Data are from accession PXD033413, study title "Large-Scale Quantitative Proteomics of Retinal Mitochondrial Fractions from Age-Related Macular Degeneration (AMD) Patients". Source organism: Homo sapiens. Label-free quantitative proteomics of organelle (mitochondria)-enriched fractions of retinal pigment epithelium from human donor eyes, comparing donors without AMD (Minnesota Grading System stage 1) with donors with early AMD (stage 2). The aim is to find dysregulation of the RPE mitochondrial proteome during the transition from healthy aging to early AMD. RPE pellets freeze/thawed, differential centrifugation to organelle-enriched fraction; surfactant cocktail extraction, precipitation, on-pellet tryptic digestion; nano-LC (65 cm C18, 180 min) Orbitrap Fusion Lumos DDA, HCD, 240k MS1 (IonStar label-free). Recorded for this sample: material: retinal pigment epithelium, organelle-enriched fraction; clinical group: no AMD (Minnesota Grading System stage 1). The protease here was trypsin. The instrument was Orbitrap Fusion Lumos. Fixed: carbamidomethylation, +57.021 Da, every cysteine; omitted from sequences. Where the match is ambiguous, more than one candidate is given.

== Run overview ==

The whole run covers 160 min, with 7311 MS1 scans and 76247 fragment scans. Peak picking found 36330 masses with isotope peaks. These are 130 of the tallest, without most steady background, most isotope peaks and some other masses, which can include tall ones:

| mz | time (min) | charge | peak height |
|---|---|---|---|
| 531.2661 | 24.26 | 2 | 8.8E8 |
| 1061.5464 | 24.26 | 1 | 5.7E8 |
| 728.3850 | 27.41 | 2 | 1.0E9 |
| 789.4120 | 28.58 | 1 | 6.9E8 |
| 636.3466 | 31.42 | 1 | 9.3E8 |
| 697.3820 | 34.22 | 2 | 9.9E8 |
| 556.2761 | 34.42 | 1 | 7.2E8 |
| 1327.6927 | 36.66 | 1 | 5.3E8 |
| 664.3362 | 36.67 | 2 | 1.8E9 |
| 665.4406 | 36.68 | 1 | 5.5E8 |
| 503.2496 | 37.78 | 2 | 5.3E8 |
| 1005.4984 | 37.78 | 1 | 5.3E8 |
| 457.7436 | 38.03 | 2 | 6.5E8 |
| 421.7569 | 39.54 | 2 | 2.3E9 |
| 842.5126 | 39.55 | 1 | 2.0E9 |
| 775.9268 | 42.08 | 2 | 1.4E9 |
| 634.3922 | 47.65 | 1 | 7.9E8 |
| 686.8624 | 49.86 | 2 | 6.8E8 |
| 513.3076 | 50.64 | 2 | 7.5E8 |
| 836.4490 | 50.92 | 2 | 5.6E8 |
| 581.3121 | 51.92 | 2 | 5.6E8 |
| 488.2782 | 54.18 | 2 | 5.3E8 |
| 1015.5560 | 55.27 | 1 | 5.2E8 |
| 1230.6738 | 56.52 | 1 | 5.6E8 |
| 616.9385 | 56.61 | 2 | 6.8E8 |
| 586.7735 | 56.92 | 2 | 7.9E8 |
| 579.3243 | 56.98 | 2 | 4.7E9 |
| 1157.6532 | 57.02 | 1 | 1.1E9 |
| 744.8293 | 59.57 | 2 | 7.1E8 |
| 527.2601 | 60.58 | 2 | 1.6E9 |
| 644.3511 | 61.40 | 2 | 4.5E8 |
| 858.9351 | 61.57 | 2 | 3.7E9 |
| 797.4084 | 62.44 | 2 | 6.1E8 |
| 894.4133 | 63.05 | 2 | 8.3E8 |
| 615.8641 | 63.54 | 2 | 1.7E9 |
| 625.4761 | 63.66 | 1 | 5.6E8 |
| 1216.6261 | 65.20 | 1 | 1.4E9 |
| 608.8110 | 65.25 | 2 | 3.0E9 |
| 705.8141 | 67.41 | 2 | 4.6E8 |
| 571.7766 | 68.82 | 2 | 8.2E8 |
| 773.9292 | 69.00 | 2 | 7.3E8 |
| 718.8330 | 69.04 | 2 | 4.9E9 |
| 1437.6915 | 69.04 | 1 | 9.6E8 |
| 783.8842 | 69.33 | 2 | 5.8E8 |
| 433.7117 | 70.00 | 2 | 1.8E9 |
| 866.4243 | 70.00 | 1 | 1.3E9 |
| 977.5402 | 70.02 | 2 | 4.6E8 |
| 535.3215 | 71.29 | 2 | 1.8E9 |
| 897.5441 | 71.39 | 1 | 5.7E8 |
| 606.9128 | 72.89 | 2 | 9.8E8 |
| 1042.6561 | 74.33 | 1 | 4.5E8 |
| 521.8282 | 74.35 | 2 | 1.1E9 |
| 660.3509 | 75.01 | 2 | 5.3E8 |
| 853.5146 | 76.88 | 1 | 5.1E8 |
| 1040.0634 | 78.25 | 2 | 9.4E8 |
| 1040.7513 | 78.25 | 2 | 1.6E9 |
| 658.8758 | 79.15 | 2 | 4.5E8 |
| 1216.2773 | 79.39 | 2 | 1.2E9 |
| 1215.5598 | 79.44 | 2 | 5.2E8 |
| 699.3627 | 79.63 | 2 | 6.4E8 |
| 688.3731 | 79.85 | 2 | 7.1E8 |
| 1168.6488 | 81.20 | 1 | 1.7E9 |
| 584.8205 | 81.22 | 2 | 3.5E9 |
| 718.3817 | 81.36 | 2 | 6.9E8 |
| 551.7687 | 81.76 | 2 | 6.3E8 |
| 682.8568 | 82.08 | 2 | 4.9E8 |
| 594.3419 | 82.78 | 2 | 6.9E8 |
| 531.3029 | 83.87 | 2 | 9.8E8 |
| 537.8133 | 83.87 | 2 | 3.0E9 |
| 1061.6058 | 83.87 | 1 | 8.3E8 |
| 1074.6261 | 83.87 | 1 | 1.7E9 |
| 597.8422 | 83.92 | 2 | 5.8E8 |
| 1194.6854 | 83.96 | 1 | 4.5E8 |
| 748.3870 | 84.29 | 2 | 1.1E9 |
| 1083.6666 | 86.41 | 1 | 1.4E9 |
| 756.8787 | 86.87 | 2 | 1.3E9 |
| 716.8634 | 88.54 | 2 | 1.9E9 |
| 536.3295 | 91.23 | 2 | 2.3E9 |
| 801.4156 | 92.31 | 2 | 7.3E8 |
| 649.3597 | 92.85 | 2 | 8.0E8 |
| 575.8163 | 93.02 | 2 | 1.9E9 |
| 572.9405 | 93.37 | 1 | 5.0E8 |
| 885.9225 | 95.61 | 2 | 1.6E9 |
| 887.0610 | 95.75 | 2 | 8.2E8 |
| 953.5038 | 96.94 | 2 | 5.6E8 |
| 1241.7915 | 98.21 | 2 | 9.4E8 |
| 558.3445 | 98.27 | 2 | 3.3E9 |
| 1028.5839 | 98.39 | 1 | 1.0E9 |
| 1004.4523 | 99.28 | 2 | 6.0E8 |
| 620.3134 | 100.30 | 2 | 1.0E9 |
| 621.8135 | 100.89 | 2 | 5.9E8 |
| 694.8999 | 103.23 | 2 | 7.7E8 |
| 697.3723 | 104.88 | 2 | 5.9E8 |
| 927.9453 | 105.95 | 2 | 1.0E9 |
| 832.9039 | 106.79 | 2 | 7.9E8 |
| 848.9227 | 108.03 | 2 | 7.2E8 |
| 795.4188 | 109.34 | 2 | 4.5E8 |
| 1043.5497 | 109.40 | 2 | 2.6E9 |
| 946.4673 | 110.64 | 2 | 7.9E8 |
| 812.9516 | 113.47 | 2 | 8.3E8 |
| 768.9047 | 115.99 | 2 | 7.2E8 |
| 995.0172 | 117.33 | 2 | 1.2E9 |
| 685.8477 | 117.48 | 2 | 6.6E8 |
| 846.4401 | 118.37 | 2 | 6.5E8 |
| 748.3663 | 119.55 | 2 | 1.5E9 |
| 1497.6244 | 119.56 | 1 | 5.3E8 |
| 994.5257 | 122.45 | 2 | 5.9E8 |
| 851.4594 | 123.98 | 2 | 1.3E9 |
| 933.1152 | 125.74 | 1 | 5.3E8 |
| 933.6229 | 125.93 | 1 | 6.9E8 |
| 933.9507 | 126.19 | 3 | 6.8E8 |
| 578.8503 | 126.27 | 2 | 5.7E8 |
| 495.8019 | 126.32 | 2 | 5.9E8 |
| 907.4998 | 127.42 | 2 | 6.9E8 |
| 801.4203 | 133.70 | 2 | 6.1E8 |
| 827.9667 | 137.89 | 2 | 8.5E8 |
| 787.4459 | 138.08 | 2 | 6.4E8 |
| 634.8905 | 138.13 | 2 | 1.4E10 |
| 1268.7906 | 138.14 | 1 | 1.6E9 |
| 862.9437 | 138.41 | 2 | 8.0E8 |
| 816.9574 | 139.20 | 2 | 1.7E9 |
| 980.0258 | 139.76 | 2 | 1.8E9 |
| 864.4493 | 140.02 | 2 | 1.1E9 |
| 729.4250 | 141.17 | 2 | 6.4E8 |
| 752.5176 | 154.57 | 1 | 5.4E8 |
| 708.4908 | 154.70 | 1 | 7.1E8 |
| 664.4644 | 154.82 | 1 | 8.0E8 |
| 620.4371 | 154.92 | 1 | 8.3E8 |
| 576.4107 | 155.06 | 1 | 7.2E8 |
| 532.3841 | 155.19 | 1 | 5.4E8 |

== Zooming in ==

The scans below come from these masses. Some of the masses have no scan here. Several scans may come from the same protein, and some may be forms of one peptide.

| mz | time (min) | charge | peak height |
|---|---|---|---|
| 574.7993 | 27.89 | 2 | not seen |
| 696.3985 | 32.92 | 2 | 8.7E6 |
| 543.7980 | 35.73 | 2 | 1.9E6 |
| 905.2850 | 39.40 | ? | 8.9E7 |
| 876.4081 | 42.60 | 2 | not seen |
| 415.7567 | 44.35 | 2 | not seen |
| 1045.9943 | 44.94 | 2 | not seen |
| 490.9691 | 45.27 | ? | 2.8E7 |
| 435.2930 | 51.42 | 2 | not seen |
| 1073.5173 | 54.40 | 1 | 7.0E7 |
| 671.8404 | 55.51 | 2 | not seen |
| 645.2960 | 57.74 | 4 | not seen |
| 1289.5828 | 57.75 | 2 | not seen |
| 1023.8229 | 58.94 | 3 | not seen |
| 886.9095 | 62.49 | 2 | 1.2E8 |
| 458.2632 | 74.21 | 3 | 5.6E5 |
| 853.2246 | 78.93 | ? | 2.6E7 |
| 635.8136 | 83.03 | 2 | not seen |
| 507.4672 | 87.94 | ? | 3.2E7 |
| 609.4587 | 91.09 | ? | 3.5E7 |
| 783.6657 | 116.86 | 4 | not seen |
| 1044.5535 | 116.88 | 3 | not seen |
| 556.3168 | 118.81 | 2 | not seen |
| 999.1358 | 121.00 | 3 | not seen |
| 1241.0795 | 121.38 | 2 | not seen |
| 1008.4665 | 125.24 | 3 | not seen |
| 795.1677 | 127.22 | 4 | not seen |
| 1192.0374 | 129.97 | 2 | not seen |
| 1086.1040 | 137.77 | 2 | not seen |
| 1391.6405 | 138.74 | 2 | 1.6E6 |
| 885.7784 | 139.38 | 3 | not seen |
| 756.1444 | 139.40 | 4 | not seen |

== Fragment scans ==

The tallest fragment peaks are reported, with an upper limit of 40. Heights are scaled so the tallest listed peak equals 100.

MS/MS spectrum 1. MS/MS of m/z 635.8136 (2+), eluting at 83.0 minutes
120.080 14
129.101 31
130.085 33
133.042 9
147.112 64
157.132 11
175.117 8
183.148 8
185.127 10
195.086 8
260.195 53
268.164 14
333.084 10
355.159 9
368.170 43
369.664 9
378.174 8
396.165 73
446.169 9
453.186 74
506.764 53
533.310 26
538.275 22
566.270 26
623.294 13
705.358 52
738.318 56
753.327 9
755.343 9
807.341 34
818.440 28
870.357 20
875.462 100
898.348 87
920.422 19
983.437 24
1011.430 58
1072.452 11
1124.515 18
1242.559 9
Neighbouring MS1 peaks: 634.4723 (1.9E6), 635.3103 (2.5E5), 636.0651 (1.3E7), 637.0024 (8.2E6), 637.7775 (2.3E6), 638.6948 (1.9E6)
Ion assignments: 120.080: imm F, 129.101: y1-H2O, 130.085: y1-NH3, 133.042: imm C(cam), 147.112: y1, 195.086: int. HG, 260.195: y2, 333.084: int. GDC, 368.170: a3, 369.664: b7^2, 396.165: b3, 446.169: int. LGDC, 453.186: b4, 506.764: y9^2, 533.310: y4, 538.275: a5, 566.270: b5, 623.294: b6, 705.358: y6, 738.318: b7, 818.440: y7, 870.357: a8, 875.462: y8, 898.348: b8, 983.437: a9, 1011.430: b9, 1124.515: b10
Assignment: (pyro)-EFHGLGDCIIK
Assignment confidence: 75%
Source protein: ADP/ATP translocase 1 (SLC25A4, P12235), if the peptide is right

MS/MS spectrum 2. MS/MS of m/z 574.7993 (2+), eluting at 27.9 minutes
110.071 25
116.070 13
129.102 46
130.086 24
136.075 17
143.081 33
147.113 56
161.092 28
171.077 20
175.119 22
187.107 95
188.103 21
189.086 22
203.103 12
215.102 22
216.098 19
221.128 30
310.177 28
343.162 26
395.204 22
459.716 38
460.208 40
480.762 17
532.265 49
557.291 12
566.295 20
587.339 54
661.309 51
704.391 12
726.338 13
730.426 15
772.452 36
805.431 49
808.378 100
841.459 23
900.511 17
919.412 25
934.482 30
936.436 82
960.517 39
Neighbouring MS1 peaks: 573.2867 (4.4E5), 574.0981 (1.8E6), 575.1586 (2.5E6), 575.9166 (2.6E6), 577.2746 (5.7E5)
Ion assignments: 110.071: imm H, 129.102: y1-H2O, 130.086: y1-NH3, 136.075: imm Y, 147.113: y1, 161.092: a2, 171.077: b2-H2O, 189.086: b2, 310.177: y2, 480.762: y8^2, 566.295: precursor-NH3^2, 726.338: b7, 730.426: y6, 841.459: y7-H2O, 960.517: y8
Assignment: STTT(fo)GHLIYK
Assignment confidence: 55%
Alternative assignments: STT(fo)TGHLIYK, 35%
Source protein: Elongation factor 1-alpha 1 (EEF1A1, P68104) (or a close relative)

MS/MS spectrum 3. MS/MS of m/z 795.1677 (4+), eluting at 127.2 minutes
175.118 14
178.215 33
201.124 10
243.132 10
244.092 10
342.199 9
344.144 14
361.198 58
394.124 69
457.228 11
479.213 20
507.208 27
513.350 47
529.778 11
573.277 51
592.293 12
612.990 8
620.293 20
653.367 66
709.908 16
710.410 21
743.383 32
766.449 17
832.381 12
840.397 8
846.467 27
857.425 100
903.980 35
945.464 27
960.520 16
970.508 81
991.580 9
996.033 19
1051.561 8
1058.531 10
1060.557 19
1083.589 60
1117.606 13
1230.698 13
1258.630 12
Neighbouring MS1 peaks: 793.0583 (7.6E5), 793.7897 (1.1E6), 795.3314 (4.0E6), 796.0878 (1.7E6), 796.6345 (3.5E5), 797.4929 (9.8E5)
Ion assignments: 175.118: y1, 513.350: y4, 529.778: b11^2, 653.367: y11^2, 709.908: y12^2, 710.410: y12^2 13C, 766.449: y13^2, 832.381: b9, 846.467: y14^2, 903.980: y15^2, 945.464: b10, 960.520: y16^2, 996.033: y17^2, 1051.561: y18-H2O^2, 1060.557: y18^2, 1258.630: b13
Assignment: KDGNASGTTLLEALDCILPPT(fo)RPTDKPLR
Assignment confidence: 20%
Alternative assignments: KDGNASGTTLLEALDCILPPTRPT(fo)DKPLR, 20%
Source protein: Elongation factor 1-alpha 1 (EEF1A1, P68104) (or a close relative), if the peptide is right

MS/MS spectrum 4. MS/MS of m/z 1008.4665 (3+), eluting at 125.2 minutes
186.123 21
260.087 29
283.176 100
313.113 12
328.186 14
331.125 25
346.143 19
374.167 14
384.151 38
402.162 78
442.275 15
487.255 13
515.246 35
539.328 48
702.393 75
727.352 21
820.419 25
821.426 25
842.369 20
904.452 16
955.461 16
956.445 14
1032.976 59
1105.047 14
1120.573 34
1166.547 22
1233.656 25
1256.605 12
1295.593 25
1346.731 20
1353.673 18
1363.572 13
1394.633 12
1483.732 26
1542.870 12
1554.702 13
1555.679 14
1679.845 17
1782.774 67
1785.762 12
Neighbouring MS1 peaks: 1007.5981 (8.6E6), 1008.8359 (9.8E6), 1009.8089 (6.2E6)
Ion assignments: 186.123: int. GK, 260.087: b3, 283.176: int. PGK, 313.113: b4-H2O, 328.186: int. IVD, 331.125: b4, 346.143: int. VDM, 374.167: a5, 384.151: b5-H2O, 402.162: b5, 442.275: y4, 515.246: b6, 539.328: y5, 702.393: y6, 842.369: b9-H2O, 904.452: y8, 1032.976: y18^2, 1166.547: y10, 1295.593: y11, 1554.702: y13, 1782.774: y15
Assignment: SGDAAIVDMVPGKPMCVES(fo)FSDYPPLGR
Assignment confidence: 85%
Source protein: Elongation factor 1-alpha 1 (EEF1A1, P68104) (or a close relative)

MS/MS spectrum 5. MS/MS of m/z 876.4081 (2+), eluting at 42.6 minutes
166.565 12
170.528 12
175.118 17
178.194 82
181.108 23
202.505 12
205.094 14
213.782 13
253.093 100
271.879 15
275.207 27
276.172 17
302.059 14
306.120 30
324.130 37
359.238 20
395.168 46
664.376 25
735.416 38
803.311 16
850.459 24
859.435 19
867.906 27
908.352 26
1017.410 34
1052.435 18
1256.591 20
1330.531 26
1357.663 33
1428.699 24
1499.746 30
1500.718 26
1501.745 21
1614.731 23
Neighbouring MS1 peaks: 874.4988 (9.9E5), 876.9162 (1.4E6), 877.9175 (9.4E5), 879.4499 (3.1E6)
Ion assignments: 253.093: b2, 275.207: y2, 276.172: int. FK, 306.120: b3-H2O, 324.130: b3, 395.168: b4, 664.376: y6, 735.416: y7, 803.311: b7, 867.906: precursor-NH3^2, 1017.410: b9, 1256.591: y11, 1330.531: b13, 1357.663: y12, 1428.699: y13, 1499.746: y14, 1614.731: y15
Assignment: HDAATCFVDAGNAFKK
Assignment confidence: 99%
Source protein: Alpha-soluble NSF attachment protein (NAPA, P54920)

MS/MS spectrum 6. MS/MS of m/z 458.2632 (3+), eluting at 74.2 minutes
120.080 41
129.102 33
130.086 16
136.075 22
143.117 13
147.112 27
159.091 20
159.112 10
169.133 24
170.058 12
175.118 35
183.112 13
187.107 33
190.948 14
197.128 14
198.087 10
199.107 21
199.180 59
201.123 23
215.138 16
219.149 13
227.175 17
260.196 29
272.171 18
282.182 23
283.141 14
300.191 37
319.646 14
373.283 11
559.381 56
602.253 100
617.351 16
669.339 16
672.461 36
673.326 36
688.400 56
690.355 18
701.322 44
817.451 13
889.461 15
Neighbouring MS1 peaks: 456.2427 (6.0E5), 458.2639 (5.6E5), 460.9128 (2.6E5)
Ion assignments: 129.102: y1-H2O, 130.086: y1-NH3, 147.112: y1, 260.196: y2, 282.182: int. VLS-H2O, 300.191: int. VLS, 373.283: y3, 559.381: y5, 602.253: b5, 672.461: y6, 673.326: a6, 701.322: b6
Assignment: ERDSNVLSVIIK
Assignment confidence: 99%
Source protein: Translation initiation factor IF-2, mitochondrial (MTIF2, P46199)

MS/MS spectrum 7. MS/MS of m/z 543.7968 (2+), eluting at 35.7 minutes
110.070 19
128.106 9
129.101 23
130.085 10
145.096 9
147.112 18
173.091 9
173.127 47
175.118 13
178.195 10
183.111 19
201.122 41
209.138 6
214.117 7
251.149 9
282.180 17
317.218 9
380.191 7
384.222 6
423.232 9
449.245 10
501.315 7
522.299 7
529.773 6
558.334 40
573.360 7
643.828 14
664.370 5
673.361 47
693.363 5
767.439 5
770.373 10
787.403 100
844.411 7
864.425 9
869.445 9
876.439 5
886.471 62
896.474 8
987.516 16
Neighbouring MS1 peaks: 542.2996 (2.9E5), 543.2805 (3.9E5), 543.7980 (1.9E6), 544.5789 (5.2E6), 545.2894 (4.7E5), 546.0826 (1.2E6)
Ion assignments: 173.127: a2, 175.118: y1, 183.111: b2-H2O, 201.122: b2, 214.117: int. VN, 282.180: b3-H2O, 501.315: y5, 558.334: y6, 673.361: y7, 770.373: y8-NH3, 787.403: y8, 869.445: y9-NH3, 886.471: y9, 987.516: y10
Assignment: VTVNDGGGVLR
Assignment confidence: 99%
Source protein: UDP-GalNAc:beta-1,3-N-acetylgalactosaminyltransferase 2 (B3GALNT2, Q8NCR0)

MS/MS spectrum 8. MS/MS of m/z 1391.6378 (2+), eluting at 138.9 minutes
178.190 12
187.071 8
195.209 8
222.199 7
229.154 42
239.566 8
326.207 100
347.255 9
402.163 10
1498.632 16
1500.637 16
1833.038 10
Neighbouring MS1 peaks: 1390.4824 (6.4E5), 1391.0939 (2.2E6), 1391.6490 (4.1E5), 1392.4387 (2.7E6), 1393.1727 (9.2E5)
Ion assignments: 187.071: int. DA, 229.154: y2, 326.207: y3, 402.163: b5
Assignment: SGDAAIVDMVPGKPMCVESFSDYPPL
Assignment confidence: 60%
Source protein: Elongation factor 1-alpha 1 (EEF1A1, P68104) (or a close relative), if the peptide is right

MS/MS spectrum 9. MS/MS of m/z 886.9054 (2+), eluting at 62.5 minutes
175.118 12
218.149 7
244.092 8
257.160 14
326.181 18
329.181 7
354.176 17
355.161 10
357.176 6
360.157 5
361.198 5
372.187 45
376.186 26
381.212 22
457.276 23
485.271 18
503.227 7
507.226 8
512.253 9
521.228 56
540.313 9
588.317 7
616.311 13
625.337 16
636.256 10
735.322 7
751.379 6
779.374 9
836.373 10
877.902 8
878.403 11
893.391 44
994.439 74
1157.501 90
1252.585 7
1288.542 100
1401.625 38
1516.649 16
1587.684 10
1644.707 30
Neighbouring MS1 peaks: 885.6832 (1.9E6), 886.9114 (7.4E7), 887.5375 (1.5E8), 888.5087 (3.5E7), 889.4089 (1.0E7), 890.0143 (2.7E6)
Ion assignments: 175.118: y1, 244.092: int. GAD, 257.160: b3, 354.176: b4-H2O, 355.161: b4-NH3, 357.176: int. GADI, 360.157: int. DIM, 361.198: y2, 372.187: b4, 457.276: a5, 485.271: b5, 521.228: y3, 588.317: a6, 616.311: b6, 636.256: y4, 735.322: y5, 751.379: a7, 779.374: b7, 836.373: y6, 877.902: precursor-H2O^2, 878.403: precursor-H2O^2 13C, 893.391: y7, 994.439: y8, 1157.501: y9, 1252.585: b12, 1288.542: y10, 1401.625: y11, 1516.649: y12, 1587.684: y13, 1644.707: y14
Assignment: KGADIMYTGTVDCWR
Assignment confidence: 99%
Source protein: ADP/ATP translocase 1 (SLC25A4, P12235) (or a close relative)

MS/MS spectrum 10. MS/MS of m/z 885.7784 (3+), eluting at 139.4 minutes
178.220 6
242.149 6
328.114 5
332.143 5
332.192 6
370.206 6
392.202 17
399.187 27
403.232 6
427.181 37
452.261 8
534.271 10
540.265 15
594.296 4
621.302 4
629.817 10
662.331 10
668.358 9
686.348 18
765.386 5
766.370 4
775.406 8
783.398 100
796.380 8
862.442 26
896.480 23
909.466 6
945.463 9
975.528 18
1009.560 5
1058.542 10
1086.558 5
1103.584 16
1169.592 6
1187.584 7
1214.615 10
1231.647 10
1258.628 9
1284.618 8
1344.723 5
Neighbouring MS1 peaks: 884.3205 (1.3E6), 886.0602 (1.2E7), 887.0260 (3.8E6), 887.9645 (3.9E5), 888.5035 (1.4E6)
Ion assignments: 332.143: y3, 392.202: y7^2, 452.261: int. PPTR, 594.296: b12^2, 621.302: b13-NH3^2, 629.817: b13^2, 686.348: y6, 765.386: y7-H2O, 766.370: y7-NH3, 783.398: y7, 896.480: y8, 945.463: b10, 1009.560: y9, 1058.542: b11, 1169.592: y10, 1187.584: b12, 1258.628: b13, 1284.618: y11
Assignment: KDGNASGTTLLEALDCILPPTRPTD
Assignment confidence: 90%
Source protein: Elongation factor 1-alpha 1 (EEF1A1, P68104) (or a close relative)

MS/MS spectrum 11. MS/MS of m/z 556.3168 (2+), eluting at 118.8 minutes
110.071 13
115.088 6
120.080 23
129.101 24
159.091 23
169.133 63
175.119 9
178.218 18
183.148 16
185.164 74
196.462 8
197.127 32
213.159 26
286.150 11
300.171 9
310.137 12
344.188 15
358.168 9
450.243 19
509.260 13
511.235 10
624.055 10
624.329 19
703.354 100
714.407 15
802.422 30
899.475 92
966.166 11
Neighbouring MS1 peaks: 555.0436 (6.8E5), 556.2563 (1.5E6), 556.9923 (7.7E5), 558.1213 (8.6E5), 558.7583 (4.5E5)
Ion assignments: 120.080: imm F, 169.133: int. PV-CO, 175.119: y1, 185.164: a2, 197.127: int. PV, 213.159: b2, 450.243: y7^2, 703.354: y5, 802.422: y6, 899.475: y7
Assignment: VLPVFYFAR
Assignment confidence: 99%
Source protein: Ubiquitin carboxyl-terminal hydrolase 19 (USP19, O94966)

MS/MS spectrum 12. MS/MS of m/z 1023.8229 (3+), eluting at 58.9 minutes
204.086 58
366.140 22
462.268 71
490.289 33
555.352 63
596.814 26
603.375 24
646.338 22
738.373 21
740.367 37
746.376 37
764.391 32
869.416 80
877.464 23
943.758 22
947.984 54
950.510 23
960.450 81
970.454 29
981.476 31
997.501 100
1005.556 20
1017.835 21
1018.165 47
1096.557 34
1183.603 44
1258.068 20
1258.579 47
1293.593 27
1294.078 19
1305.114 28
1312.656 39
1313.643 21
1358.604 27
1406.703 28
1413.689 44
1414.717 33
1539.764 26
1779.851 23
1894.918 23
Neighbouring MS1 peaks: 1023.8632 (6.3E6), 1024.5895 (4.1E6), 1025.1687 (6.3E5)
Ion assignments: 462.268: y4, 555.352: b5, 596.814: b10^2, 646.338: b11^2, 738.373: b13-H2O^2, 740.367: y6, 869.416: y7, 950.510: b8, 997.501: y8, 1017.835: precursor-H2O^3, 1018.165: precursor-NH3^3, 1096.557: y9, 1183.603: y10, 1258.068: y21^2, 1258.579: y21^2 13C, 1293.593: y22^2, 1312.656: y11, 1406.703: b12, 1413.689: y12
Assignment: KLLEAHEEQNVDSYTESVKEYDSISR
Assignment confidence: 99%
Source protein: Alpha-soluble NSF attachment protein (NAPA, P54920)

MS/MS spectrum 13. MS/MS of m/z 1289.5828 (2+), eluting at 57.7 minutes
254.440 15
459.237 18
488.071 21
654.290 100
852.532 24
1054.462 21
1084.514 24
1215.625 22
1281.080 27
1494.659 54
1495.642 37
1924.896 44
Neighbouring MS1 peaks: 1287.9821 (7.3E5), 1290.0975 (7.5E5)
Ion assignments: 654.290: y5, 1054.462: y8, 1084.514: b10, 1281.080: precursor-NH3^2, 1494.659: y12, 1924.896: b17
Assignment: FIIGAHGCEVPVEDREDPYSCK
Assignment confidence: 60%
Source protein: UDP-GalNAc:beta-1,3-N-acetylgalactosaminyltransferase 2 (B3GALNT2, Q8NCR0), if the peptide is right

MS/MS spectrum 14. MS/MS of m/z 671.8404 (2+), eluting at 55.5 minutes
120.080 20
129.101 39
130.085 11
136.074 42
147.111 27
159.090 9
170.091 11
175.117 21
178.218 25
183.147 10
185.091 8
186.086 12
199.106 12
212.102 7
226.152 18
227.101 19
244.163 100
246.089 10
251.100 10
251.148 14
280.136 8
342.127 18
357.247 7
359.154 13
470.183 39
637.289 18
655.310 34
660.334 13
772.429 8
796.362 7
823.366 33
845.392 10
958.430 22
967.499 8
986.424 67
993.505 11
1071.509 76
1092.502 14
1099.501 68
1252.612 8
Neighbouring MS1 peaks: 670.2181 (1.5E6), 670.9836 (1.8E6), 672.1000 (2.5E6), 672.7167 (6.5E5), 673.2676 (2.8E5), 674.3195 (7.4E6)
Ion assignments: 129.101: y1-H2O, 130.085: y1-NH3, 136.074: imm Y, 147.111: y1, 159.090: imm W, 226.152: y2-H2O, 244.163: y2, 251.100: int. SY, 357.247: y3, 637.289: b5, 823.366: b6, 958.430: a7, 986.424: b7, 1071.509: a8, 1099.501: b8
Assignment: RTSYEWYIPK
Assignment confidence: 99%
Source protein: Trafficking protein particle complex subunit 11 (TRAPPC11, Q7Z392)

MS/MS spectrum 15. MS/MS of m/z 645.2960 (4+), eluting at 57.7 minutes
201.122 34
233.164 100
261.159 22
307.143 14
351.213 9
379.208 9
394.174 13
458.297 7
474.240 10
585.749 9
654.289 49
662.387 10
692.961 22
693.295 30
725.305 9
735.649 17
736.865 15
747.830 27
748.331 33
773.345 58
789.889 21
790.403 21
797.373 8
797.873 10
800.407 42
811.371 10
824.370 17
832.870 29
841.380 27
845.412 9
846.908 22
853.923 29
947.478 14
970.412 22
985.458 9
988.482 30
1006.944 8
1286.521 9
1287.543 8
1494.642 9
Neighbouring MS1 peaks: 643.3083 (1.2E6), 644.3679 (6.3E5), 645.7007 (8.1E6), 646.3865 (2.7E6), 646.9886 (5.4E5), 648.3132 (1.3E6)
Ion assignments: 233.164: a2, 261.159: b2, 307.143: y2, 379.208: int. IGAH, 394.174: y3, 654.289: y5, 692.961: y17^3, 693.295: y17^3 13C, 735.649: y19^3, 747.830: y12^2, 748.331: y12^2 13C, 773.345: y20^3, 797.373: y13^2, 797.873: y13^2 13C, 811.371: b21^3, 970.412: y16^2, 985.458: b9, 1494.642: y12
Assignment: FIIGAHGCEVPVEDREDPYSCK
Assignment confidence: 90%
Source protein: UDP-GalNAc:beta-1,3-N-acetylgalactosaminyltransferase 2 (B3GALNT2, Q8NCR0)

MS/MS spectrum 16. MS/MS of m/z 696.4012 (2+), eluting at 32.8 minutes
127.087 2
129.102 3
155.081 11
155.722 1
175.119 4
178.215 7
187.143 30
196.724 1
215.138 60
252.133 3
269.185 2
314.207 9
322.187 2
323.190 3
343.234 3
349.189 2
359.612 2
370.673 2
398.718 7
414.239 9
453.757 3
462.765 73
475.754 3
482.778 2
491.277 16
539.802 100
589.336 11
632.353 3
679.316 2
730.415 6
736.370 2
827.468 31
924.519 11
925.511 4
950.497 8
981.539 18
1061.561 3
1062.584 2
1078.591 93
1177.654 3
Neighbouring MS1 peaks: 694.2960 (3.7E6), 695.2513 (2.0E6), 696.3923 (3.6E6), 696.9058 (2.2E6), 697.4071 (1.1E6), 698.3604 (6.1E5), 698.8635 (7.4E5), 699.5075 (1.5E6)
Ion assignments: 127.087: int. PG-CO, 129.102: y1-H2O, 155.081: int. PG, 187.143: a2, 215.138: b2, 252.133: int. PGP, 314.207: b3, 343.234: y3, 414.239: y8^2, 453.757: y9-H2O^2, 462.765: y9^2, 491.277: y10^2, 539.802: y11^2, 589.336: y12^2, 730.415: y7, 827.468: y8, 924.519: y9, 981.539: y10, 1061.561: y11-NH3, 1078.591: y11, 1177.654: y12
Assignment: TLVPGPPGSSRPVK
Assignment confidence: 99%
Source protein: Peptidyl-prolyl cis-trans isomerase FKBP8 (FKBP8, Q14318)

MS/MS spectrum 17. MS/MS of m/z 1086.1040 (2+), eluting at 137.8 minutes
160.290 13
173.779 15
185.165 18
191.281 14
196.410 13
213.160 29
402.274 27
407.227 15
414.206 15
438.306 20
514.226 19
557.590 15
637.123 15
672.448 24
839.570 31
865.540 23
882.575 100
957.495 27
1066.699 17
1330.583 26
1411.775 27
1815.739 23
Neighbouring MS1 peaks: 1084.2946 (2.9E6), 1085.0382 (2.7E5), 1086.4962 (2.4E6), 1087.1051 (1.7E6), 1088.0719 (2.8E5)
Ion assignments: 185.165: a2, 213.160: b2, 402.274: y4, 672.448: y6, 865.540: y8-NH3, 882.575: y8, 1066.699: y10
Assignment: VLAQQGEYSEAIPILR(cit)AALK
Assignment confidence: 40%
Source protein: Peptidyl-prolyl cis-trans isomerase FKBP8 (FKBP8, Q14318), if the peptide is right

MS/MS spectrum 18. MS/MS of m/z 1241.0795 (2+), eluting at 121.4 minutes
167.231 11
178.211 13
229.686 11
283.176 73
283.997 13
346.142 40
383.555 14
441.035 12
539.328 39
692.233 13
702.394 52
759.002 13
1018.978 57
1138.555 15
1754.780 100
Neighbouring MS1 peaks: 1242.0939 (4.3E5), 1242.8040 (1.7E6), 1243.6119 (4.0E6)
Ion assignments: 283.176: int. PGK, 346.142: b3, 539.328: y5, 702.394: y6, 1018.978: y18^2, 1138.555: y10, 1754.780: y15
Assignment: VDMVPGKPMCVESFSDYPPLGR
Assignment confidence: 90%
Source protein: Elongation factor 1-alpha 1 (EEF1A1, P68104) (or a close relative)

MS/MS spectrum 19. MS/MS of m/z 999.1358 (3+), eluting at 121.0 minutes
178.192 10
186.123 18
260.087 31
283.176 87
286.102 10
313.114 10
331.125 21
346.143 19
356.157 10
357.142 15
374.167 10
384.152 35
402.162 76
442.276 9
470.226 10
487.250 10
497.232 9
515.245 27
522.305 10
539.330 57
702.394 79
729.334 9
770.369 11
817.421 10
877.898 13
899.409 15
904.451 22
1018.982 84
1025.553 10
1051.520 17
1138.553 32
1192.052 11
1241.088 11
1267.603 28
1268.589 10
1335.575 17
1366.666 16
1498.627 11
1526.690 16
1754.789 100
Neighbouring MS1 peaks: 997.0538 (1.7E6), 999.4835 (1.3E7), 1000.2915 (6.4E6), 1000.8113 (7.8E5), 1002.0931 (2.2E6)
Relative to scan 4, the neutral mass is about 27.99 Da lighter. Shared peaks include scan 4's b3, b4, b5, b6, y4, y5, y6 and y8. Shifted by that mass, divided by the ion's charge: scan 4's y10 to 1138.553, y11 to 1267.603, y13 to 1526.690, y15 to 1754.789, y18^2 to 1018.982.
Ion assignments: 186.123: int. GK, 260.087: b3, 283.176: int. PGK, 313.114: b4-H2O, 331.125: b4, 346.143: int. VDM, 374.167: a5, 384.152: b5-H2O, 402.162: b5, 442.276: y4, 487.250: a6, 497.232: b6-H2O, 515.245: b6, 522.305: y5-NH3, 539.330: y5, 702.394: y6, 817.421: y7, 877.898: y15^2, 904.451: y8, 1018.982: y18^2, 1051.520: y9, 1138.553: y10, 1241.088: y22^2, 1267.603: y11, 1366.666: y12, 1526.690: y13, 1754.789: y15
Assignment: SGDAAIVDMVPGKPMCVESFSDYPPLGR
Assignment confidence: 99%
Source protein: Elongation factor 1-alpha 1 (EEF1A1, P68104) (or a close relative)

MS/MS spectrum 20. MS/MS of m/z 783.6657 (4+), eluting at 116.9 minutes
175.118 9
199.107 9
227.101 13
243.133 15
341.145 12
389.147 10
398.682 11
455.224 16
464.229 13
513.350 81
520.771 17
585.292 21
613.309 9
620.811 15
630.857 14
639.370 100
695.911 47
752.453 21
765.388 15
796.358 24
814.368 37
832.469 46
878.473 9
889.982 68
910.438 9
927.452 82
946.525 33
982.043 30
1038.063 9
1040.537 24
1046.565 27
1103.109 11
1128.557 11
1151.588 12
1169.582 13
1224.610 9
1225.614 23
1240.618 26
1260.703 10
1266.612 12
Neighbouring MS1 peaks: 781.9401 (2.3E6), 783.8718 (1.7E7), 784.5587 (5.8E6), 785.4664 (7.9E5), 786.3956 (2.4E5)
Ion assignments: 175.118: y1, 199.107: int. PT, 227.101: b2-NH3, 243.133: int. LE, 389.147: int. LDC, 398.682: b9-H2O^2, 455.224: b10-H2O^2, 464.229: b10^2, 513.350: y4, 520.771: b11^2, 585.292: b12^2, 620.811: b13^2, 630.857: y11-NH3^2, 639.370: y11^2, 695.911: y12^2, 752.453: y13^2, 796.358: b9-H2O, 814.368: b9, 832.469: y14^2, 889.982: y15^2, 927.452: b10, 946.525: y16^2, 982.043: y17^2, 1040.537: b11, 1046.565: y18^2, 1103.109: y19^2, 1169.582: b12, 1240.618: b13, 1260.703: y11-NH3
Assignment: KDGNASGT(-h2o)TLLEALDCILPPTRPTDKPLR
Assignment confidence: 15%
Alternative assignments: KDGNASGTT(-h2o)LLEALDCILPPTRPTDKPLR, 15%; KD(-h2o)GNASGTTLLEALDCILPPTRPTDKPLR, 5%
Source protein: Elongation factor 1-alpha 1 (EEF1A1, P68104) (or a close relative), if the peptide is right

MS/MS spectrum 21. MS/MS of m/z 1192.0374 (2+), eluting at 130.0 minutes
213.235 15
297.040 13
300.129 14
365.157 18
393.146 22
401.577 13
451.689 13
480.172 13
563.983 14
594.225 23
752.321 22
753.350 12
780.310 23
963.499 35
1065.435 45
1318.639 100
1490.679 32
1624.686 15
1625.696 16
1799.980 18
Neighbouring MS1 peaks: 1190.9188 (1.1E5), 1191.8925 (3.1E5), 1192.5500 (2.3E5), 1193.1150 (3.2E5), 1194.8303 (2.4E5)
Ion assignments: 365.157: a4, 393.146: b4, 594.225: b6, 780.310: b7, 963.499: y8, 1065.435: b10, 1318.639: y11, 1490.679: y13
Assignment: (pyro)-ESGHSNWLGDPEEPLTGFSWR
Assignment confidence: 35%
Source protein: Atlastin-3 (ATL3, Q6DD88), if the peptide is right

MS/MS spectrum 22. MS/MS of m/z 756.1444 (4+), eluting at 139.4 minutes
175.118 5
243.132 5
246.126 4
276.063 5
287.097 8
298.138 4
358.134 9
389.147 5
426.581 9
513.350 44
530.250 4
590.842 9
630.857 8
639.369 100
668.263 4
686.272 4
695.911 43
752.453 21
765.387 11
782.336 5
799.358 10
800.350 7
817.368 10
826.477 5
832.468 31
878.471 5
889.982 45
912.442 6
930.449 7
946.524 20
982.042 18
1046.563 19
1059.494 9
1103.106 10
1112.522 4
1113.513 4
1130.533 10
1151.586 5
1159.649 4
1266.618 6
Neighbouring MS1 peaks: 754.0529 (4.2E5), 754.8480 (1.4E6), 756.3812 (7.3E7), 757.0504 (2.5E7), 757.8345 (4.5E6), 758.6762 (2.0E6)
Ion assignments: 175.118: y1, 243.132: int. LE, 276.063: int. DC, 287.097: b3, 358.134: b4, 389.147: int. LDC, 426.581: y11^3, 513.350: y4, 590.842: y10^2, 630.857: y11-NH3^2, 639.369: y11^2, 686.272: b8-H2O, 695.911: y12^2, 752.453: y13^2, 799.358: b9-H2O, 817.368: b9, 826.477: y7, 832.468: y14^2, 889.982: y15^2, 912.442: b10-H2O, 930.449: b10, 946.524: y16^2, 982.042: y17^2, 1046.563: y18^2, 1059.494: b11, 1103.106: y19^2, 1112.522: b12-H2O, 1113.513: b12-NH3, 1130.533: b12, 1159.649: y20^2
Assignment: DGNASGTTLLEALDCILPPTRPTDKPLR
Assignment confidence: 99%
Source protein: Elongation factor 1-alpha 1 (EEF1A1, P68104) (or a close relative)

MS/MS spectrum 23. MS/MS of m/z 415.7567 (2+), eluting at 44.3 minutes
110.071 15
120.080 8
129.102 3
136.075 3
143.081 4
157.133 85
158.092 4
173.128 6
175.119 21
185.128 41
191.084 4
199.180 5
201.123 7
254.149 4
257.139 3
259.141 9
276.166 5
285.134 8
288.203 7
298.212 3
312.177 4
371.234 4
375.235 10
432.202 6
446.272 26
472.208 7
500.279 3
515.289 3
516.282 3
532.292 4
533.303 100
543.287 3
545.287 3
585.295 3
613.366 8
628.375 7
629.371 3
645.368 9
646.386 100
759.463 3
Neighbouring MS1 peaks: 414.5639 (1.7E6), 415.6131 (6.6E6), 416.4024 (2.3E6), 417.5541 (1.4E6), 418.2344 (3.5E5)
Ion assignments: 157.133: a2, 158.092: y1-NH3, 173.128: int. LS-CO, 175.119: y1, 185.128: b2, 201.123: int. LS, 259.141: y2-NH3, 276.166: y2, 298.212: b3, 371.234: y7-H2O^2, 375.235: y3, 446.272: y4, 515.289: y5-H2O, 516.282: y5-NH3, 533.303: y5, 628.375: y6-H2O, 646.386: y6
Assignment: ALLSAVTR
Assignment confidence: 99%
Source protein: Catenin alpha-1 (CTNNA1, P35221) (or a close relative)
Apparently also in the isolation window: HFFINICHR (3+), giving 285.134: b2, 312.177: y2, 432.202: b3, 472.208: y3, 545.287: b4, 585.295: y4

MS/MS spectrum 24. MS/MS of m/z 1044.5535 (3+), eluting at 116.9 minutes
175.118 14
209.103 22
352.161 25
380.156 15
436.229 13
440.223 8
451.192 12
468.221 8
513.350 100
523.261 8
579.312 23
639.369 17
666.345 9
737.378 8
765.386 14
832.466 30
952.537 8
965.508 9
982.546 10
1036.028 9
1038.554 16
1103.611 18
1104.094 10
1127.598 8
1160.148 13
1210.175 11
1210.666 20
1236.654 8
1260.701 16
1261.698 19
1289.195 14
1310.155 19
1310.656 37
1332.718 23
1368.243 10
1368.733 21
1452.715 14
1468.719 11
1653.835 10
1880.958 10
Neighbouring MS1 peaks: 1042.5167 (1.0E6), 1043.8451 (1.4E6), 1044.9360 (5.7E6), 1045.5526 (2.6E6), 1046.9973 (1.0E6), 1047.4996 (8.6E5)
Ion assignments: 175.118: y1, 380.156: b4-NH3, 440.223: a5, 451.192: b5-NH3, 468.221: b5, 513.350: y4, 639.369: y11^2, 832.466: y14^2, 1038.554: precursor-H2O^3, 1210.175: y21^2, 1210.666: y21^2 13C, 1260.701: y22^2, 1289.195: y23^2, 1310.155: b25^2, 1310.656: b25^2 13C, 1332.718: y24^2, 1368.243: y25^2, 1468.719: b15
Assignment: KD(-h2o)GNASGTTLLEALDCILPPTRPTDKPLR
Assignment confidence: 35%
Source protein: Elongation factor 1-alpha 1 (EEF1A1, P68104) (or a close relative), if the peptide is right

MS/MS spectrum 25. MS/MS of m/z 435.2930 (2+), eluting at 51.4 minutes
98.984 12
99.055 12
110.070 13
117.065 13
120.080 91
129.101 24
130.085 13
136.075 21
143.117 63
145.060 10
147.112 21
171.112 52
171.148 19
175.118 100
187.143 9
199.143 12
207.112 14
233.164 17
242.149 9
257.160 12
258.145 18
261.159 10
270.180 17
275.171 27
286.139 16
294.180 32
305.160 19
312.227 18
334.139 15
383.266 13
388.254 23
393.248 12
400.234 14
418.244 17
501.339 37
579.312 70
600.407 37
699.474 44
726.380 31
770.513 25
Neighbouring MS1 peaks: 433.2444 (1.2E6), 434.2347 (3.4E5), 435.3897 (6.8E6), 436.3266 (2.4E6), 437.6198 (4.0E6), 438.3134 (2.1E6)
Ion assignments: 129.101: y1-H2O, 130.085: y1-NH3, 143.117: a2, 147.112: y1, 171.112: b2, 257.160: y2-H2O, 258.145: y2-NH3, 270.180: b3, 275.171: y2, 312.227: int. VVL, 383.266: int. AVVL, 388.254: y3, 501.339: y4, 600.407: y5, 699.474: y6, 770.513: y7
Assignment: VAVVLIQK
Assignment confidence: 99%
Source protein: Trafficking protein particle complex subunit 11 (TRAPPC11, Q7Z392)

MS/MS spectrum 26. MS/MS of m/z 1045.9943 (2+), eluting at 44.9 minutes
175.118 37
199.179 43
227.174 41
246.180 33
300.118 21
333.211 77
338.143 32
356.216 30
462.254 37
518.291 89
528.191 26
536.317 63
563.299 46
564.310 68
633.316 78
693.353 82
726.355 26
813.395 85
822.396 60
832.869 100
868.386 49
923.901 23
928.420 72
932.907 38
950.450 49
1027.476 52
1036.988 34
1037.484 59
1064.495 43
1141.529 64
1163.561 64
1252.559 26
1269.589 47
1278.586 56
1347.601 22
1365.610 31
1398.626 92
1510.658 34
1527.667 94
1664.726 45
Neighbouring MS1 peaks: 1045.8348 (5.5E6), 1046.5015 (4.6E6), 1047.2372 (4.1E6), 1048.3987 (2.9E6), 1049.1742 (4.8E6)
Ion assignments: 199.179: a2, 227.174: b2, 246.180: y2, 333.211: y3, 338.143: int. EAH, 356.216: b3, 462.254: y4, 536.317: a5, 563.299: y5, 564.310: b5, 693.353: b6, 726.355: y6, 813.395: y7, 822.396: b7, 832.869: y14^2, 868.386: y15^2, 923.901: y16-H2O^2, 928.420: y8, 932.907: y16^2, 950.450: b8, 1036.988: precursor-H2O^2, 1037.484: precursor-NH3^2, 1064.495: b9, 1141.529: y10, 1163.561: b10, 1252.559: y11-NH3, 1269.589: y11, 1278.586: b11, 1347.601: b12-H2O, 1365.610: b12, 1398.626: y12, 1510.658: b13-H2O, 1527.667: y13, 1664.726: y14
Assignment: LLEAHEEQNVDSYTESVK
Assignment confidence: 99%
Source protein: Alpha-soluble NSF attachment protein (NAPA, P54920)

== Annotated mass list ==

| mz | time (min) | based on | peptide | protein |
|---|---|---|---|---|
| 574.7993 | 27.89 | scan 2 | STTT(fo)GHLIYK (site uncertain) | EEF1A1 (or a close relative) |
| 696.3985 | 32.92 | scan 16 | TLVPGPPGSSRPVK | FKBP8 |
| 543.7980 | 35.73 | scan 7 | VTVNDGGGVLR | B3GALNT2 |
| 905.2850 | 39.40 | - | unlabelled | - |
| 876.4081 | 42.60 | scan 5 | HDAATCFVDAGNAFKK | NAPA |
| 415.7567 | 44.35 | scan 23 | ALLSAVTR | CTNNA1 (or a close relative) |
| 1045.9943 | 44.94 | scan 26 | LLEAHEEQNVDSYTESVK | NAPA |
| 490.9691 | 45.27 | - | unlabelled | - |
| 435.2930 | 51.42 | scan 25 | VAVVLIQK | TRAPPC11 |
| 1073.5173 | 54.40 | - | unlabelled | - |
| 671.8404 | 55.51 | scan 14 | RTSYEWYIPK | TRAPPC11 |
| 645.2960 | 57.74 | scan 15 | FIIGAHGCEVPVEDREDPYSCK | B3GALNT2 |
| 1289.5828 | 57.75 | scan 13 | FIIGAHGCEVPVEDREDPYSCK (uncertain) | B3GALNT2, if the peptide is right |
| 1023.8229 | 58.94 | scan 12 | KLLEAHEEQNVDSYTESVKEYDSISR | NAPA |
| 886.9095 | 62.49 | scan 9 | KGADIMYTGTVDCWR | SLC25A4 (or a close relative) |
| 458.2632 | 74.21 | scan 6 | ERDSNVLSVIIK | MTIF2 |
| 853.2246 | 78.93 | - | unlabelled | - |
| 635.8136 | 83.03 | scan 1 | (pyro)-EFHGLGDCIIK (uncertain) | SLC25A4, if the peptide is right |
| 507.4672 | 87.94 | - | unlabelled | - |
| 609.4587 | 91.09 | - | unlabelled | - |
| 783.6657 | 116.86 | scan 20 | KDGNASGT(-h2o)TLLEALDCILPPTRPTDKPLR (only a guess) | EEF1A1 (or a close relative), if the peptide is right |
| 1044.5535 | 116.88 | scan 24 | KD(-h2o)GNASGTTLLEALDCILPPTRPTDKPLR (only a guess) | EEF1A1 (or a close relative), if the peptide is right |
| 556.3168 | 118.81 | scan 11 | VLPVFYFAR | USP19 |
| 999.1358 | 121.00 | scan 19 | SGDAAIVDMVPGKPMCVESFSDYPPLGR | EEF1A1 (or a close relative) |
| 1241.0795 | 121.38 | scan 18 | VDMVPGKPMCVESFSDYPPLGR | EEF1A1 (or a close relative) |
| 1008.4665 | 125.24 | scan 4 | SGDAAIVDMVPGKPMCVES(fo)FSDYPPLGR | EEF1A1 (or a close relative) |
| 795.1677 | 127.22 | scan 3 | KDGNASGTTLLEALDCILPPT(fo)RPTDKPLR (only a guess) | EEF1A1 (or a close relative), if the peptide is right |
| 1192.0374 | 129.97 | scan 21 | (pyro)-ESGHSNWLGDPEEPLTGFSWR (only a guess) | ATL3, if the peptide is right |
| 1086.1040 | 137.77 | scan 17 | VLAQQGEYSEAIPILR(cit)AALK (only a guess) | FKBP8, if the peptide is right |
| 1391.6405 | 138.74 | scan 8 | SGDAAIVDMVPGKPMCVESFSDYPPL (uncertain) | EEF1A1 (or a close relative), if the peptide is right |
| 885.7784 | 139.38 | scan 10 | KDGNASGTTLLEALDCILPPTRPTD | EEF1A1 (or a close relative) |
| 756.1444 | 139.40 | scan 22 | DGNASGTTLLEALDCILPPTRPTDKPLR | EEF1A1 (or a close relative) |

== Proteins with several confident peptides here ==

- Scans 2, 4, 10, 18, 19 and 22: 5 peptides of Elongation factor 1-alpha 1 (EEF1A1, P68104). These scans cover residues 21-30, 219-247 and 396-423 of its 462 residues. Each could also come from a close relative. Scans 3, 8, 20 and 24 may belong here too.
- Scans 5, 12 and 26: 3 peptides of Alpha-soluble NSF attachment protein (NAPA, P54920). These scans cover residues 79-94 and 246-271 of its 295 residues.
- Scans 7 and 15: 2 peptides of UDP-GalNAc:beta-1,3-N-acetylgalactosaminyltransferase 2 (B3GALNT2, Q8NCR0). These scans cover residues 92-113 and 241-251 of its 500 residues. Scan 13 may belong here too.
- Scans 14 and 25: 2 peptides of Trafficking protein particle complex subunit 11 (TRAPPC11, Q7Z392). These scans cover residues 69-78 and 135-142 of its 1133 residues.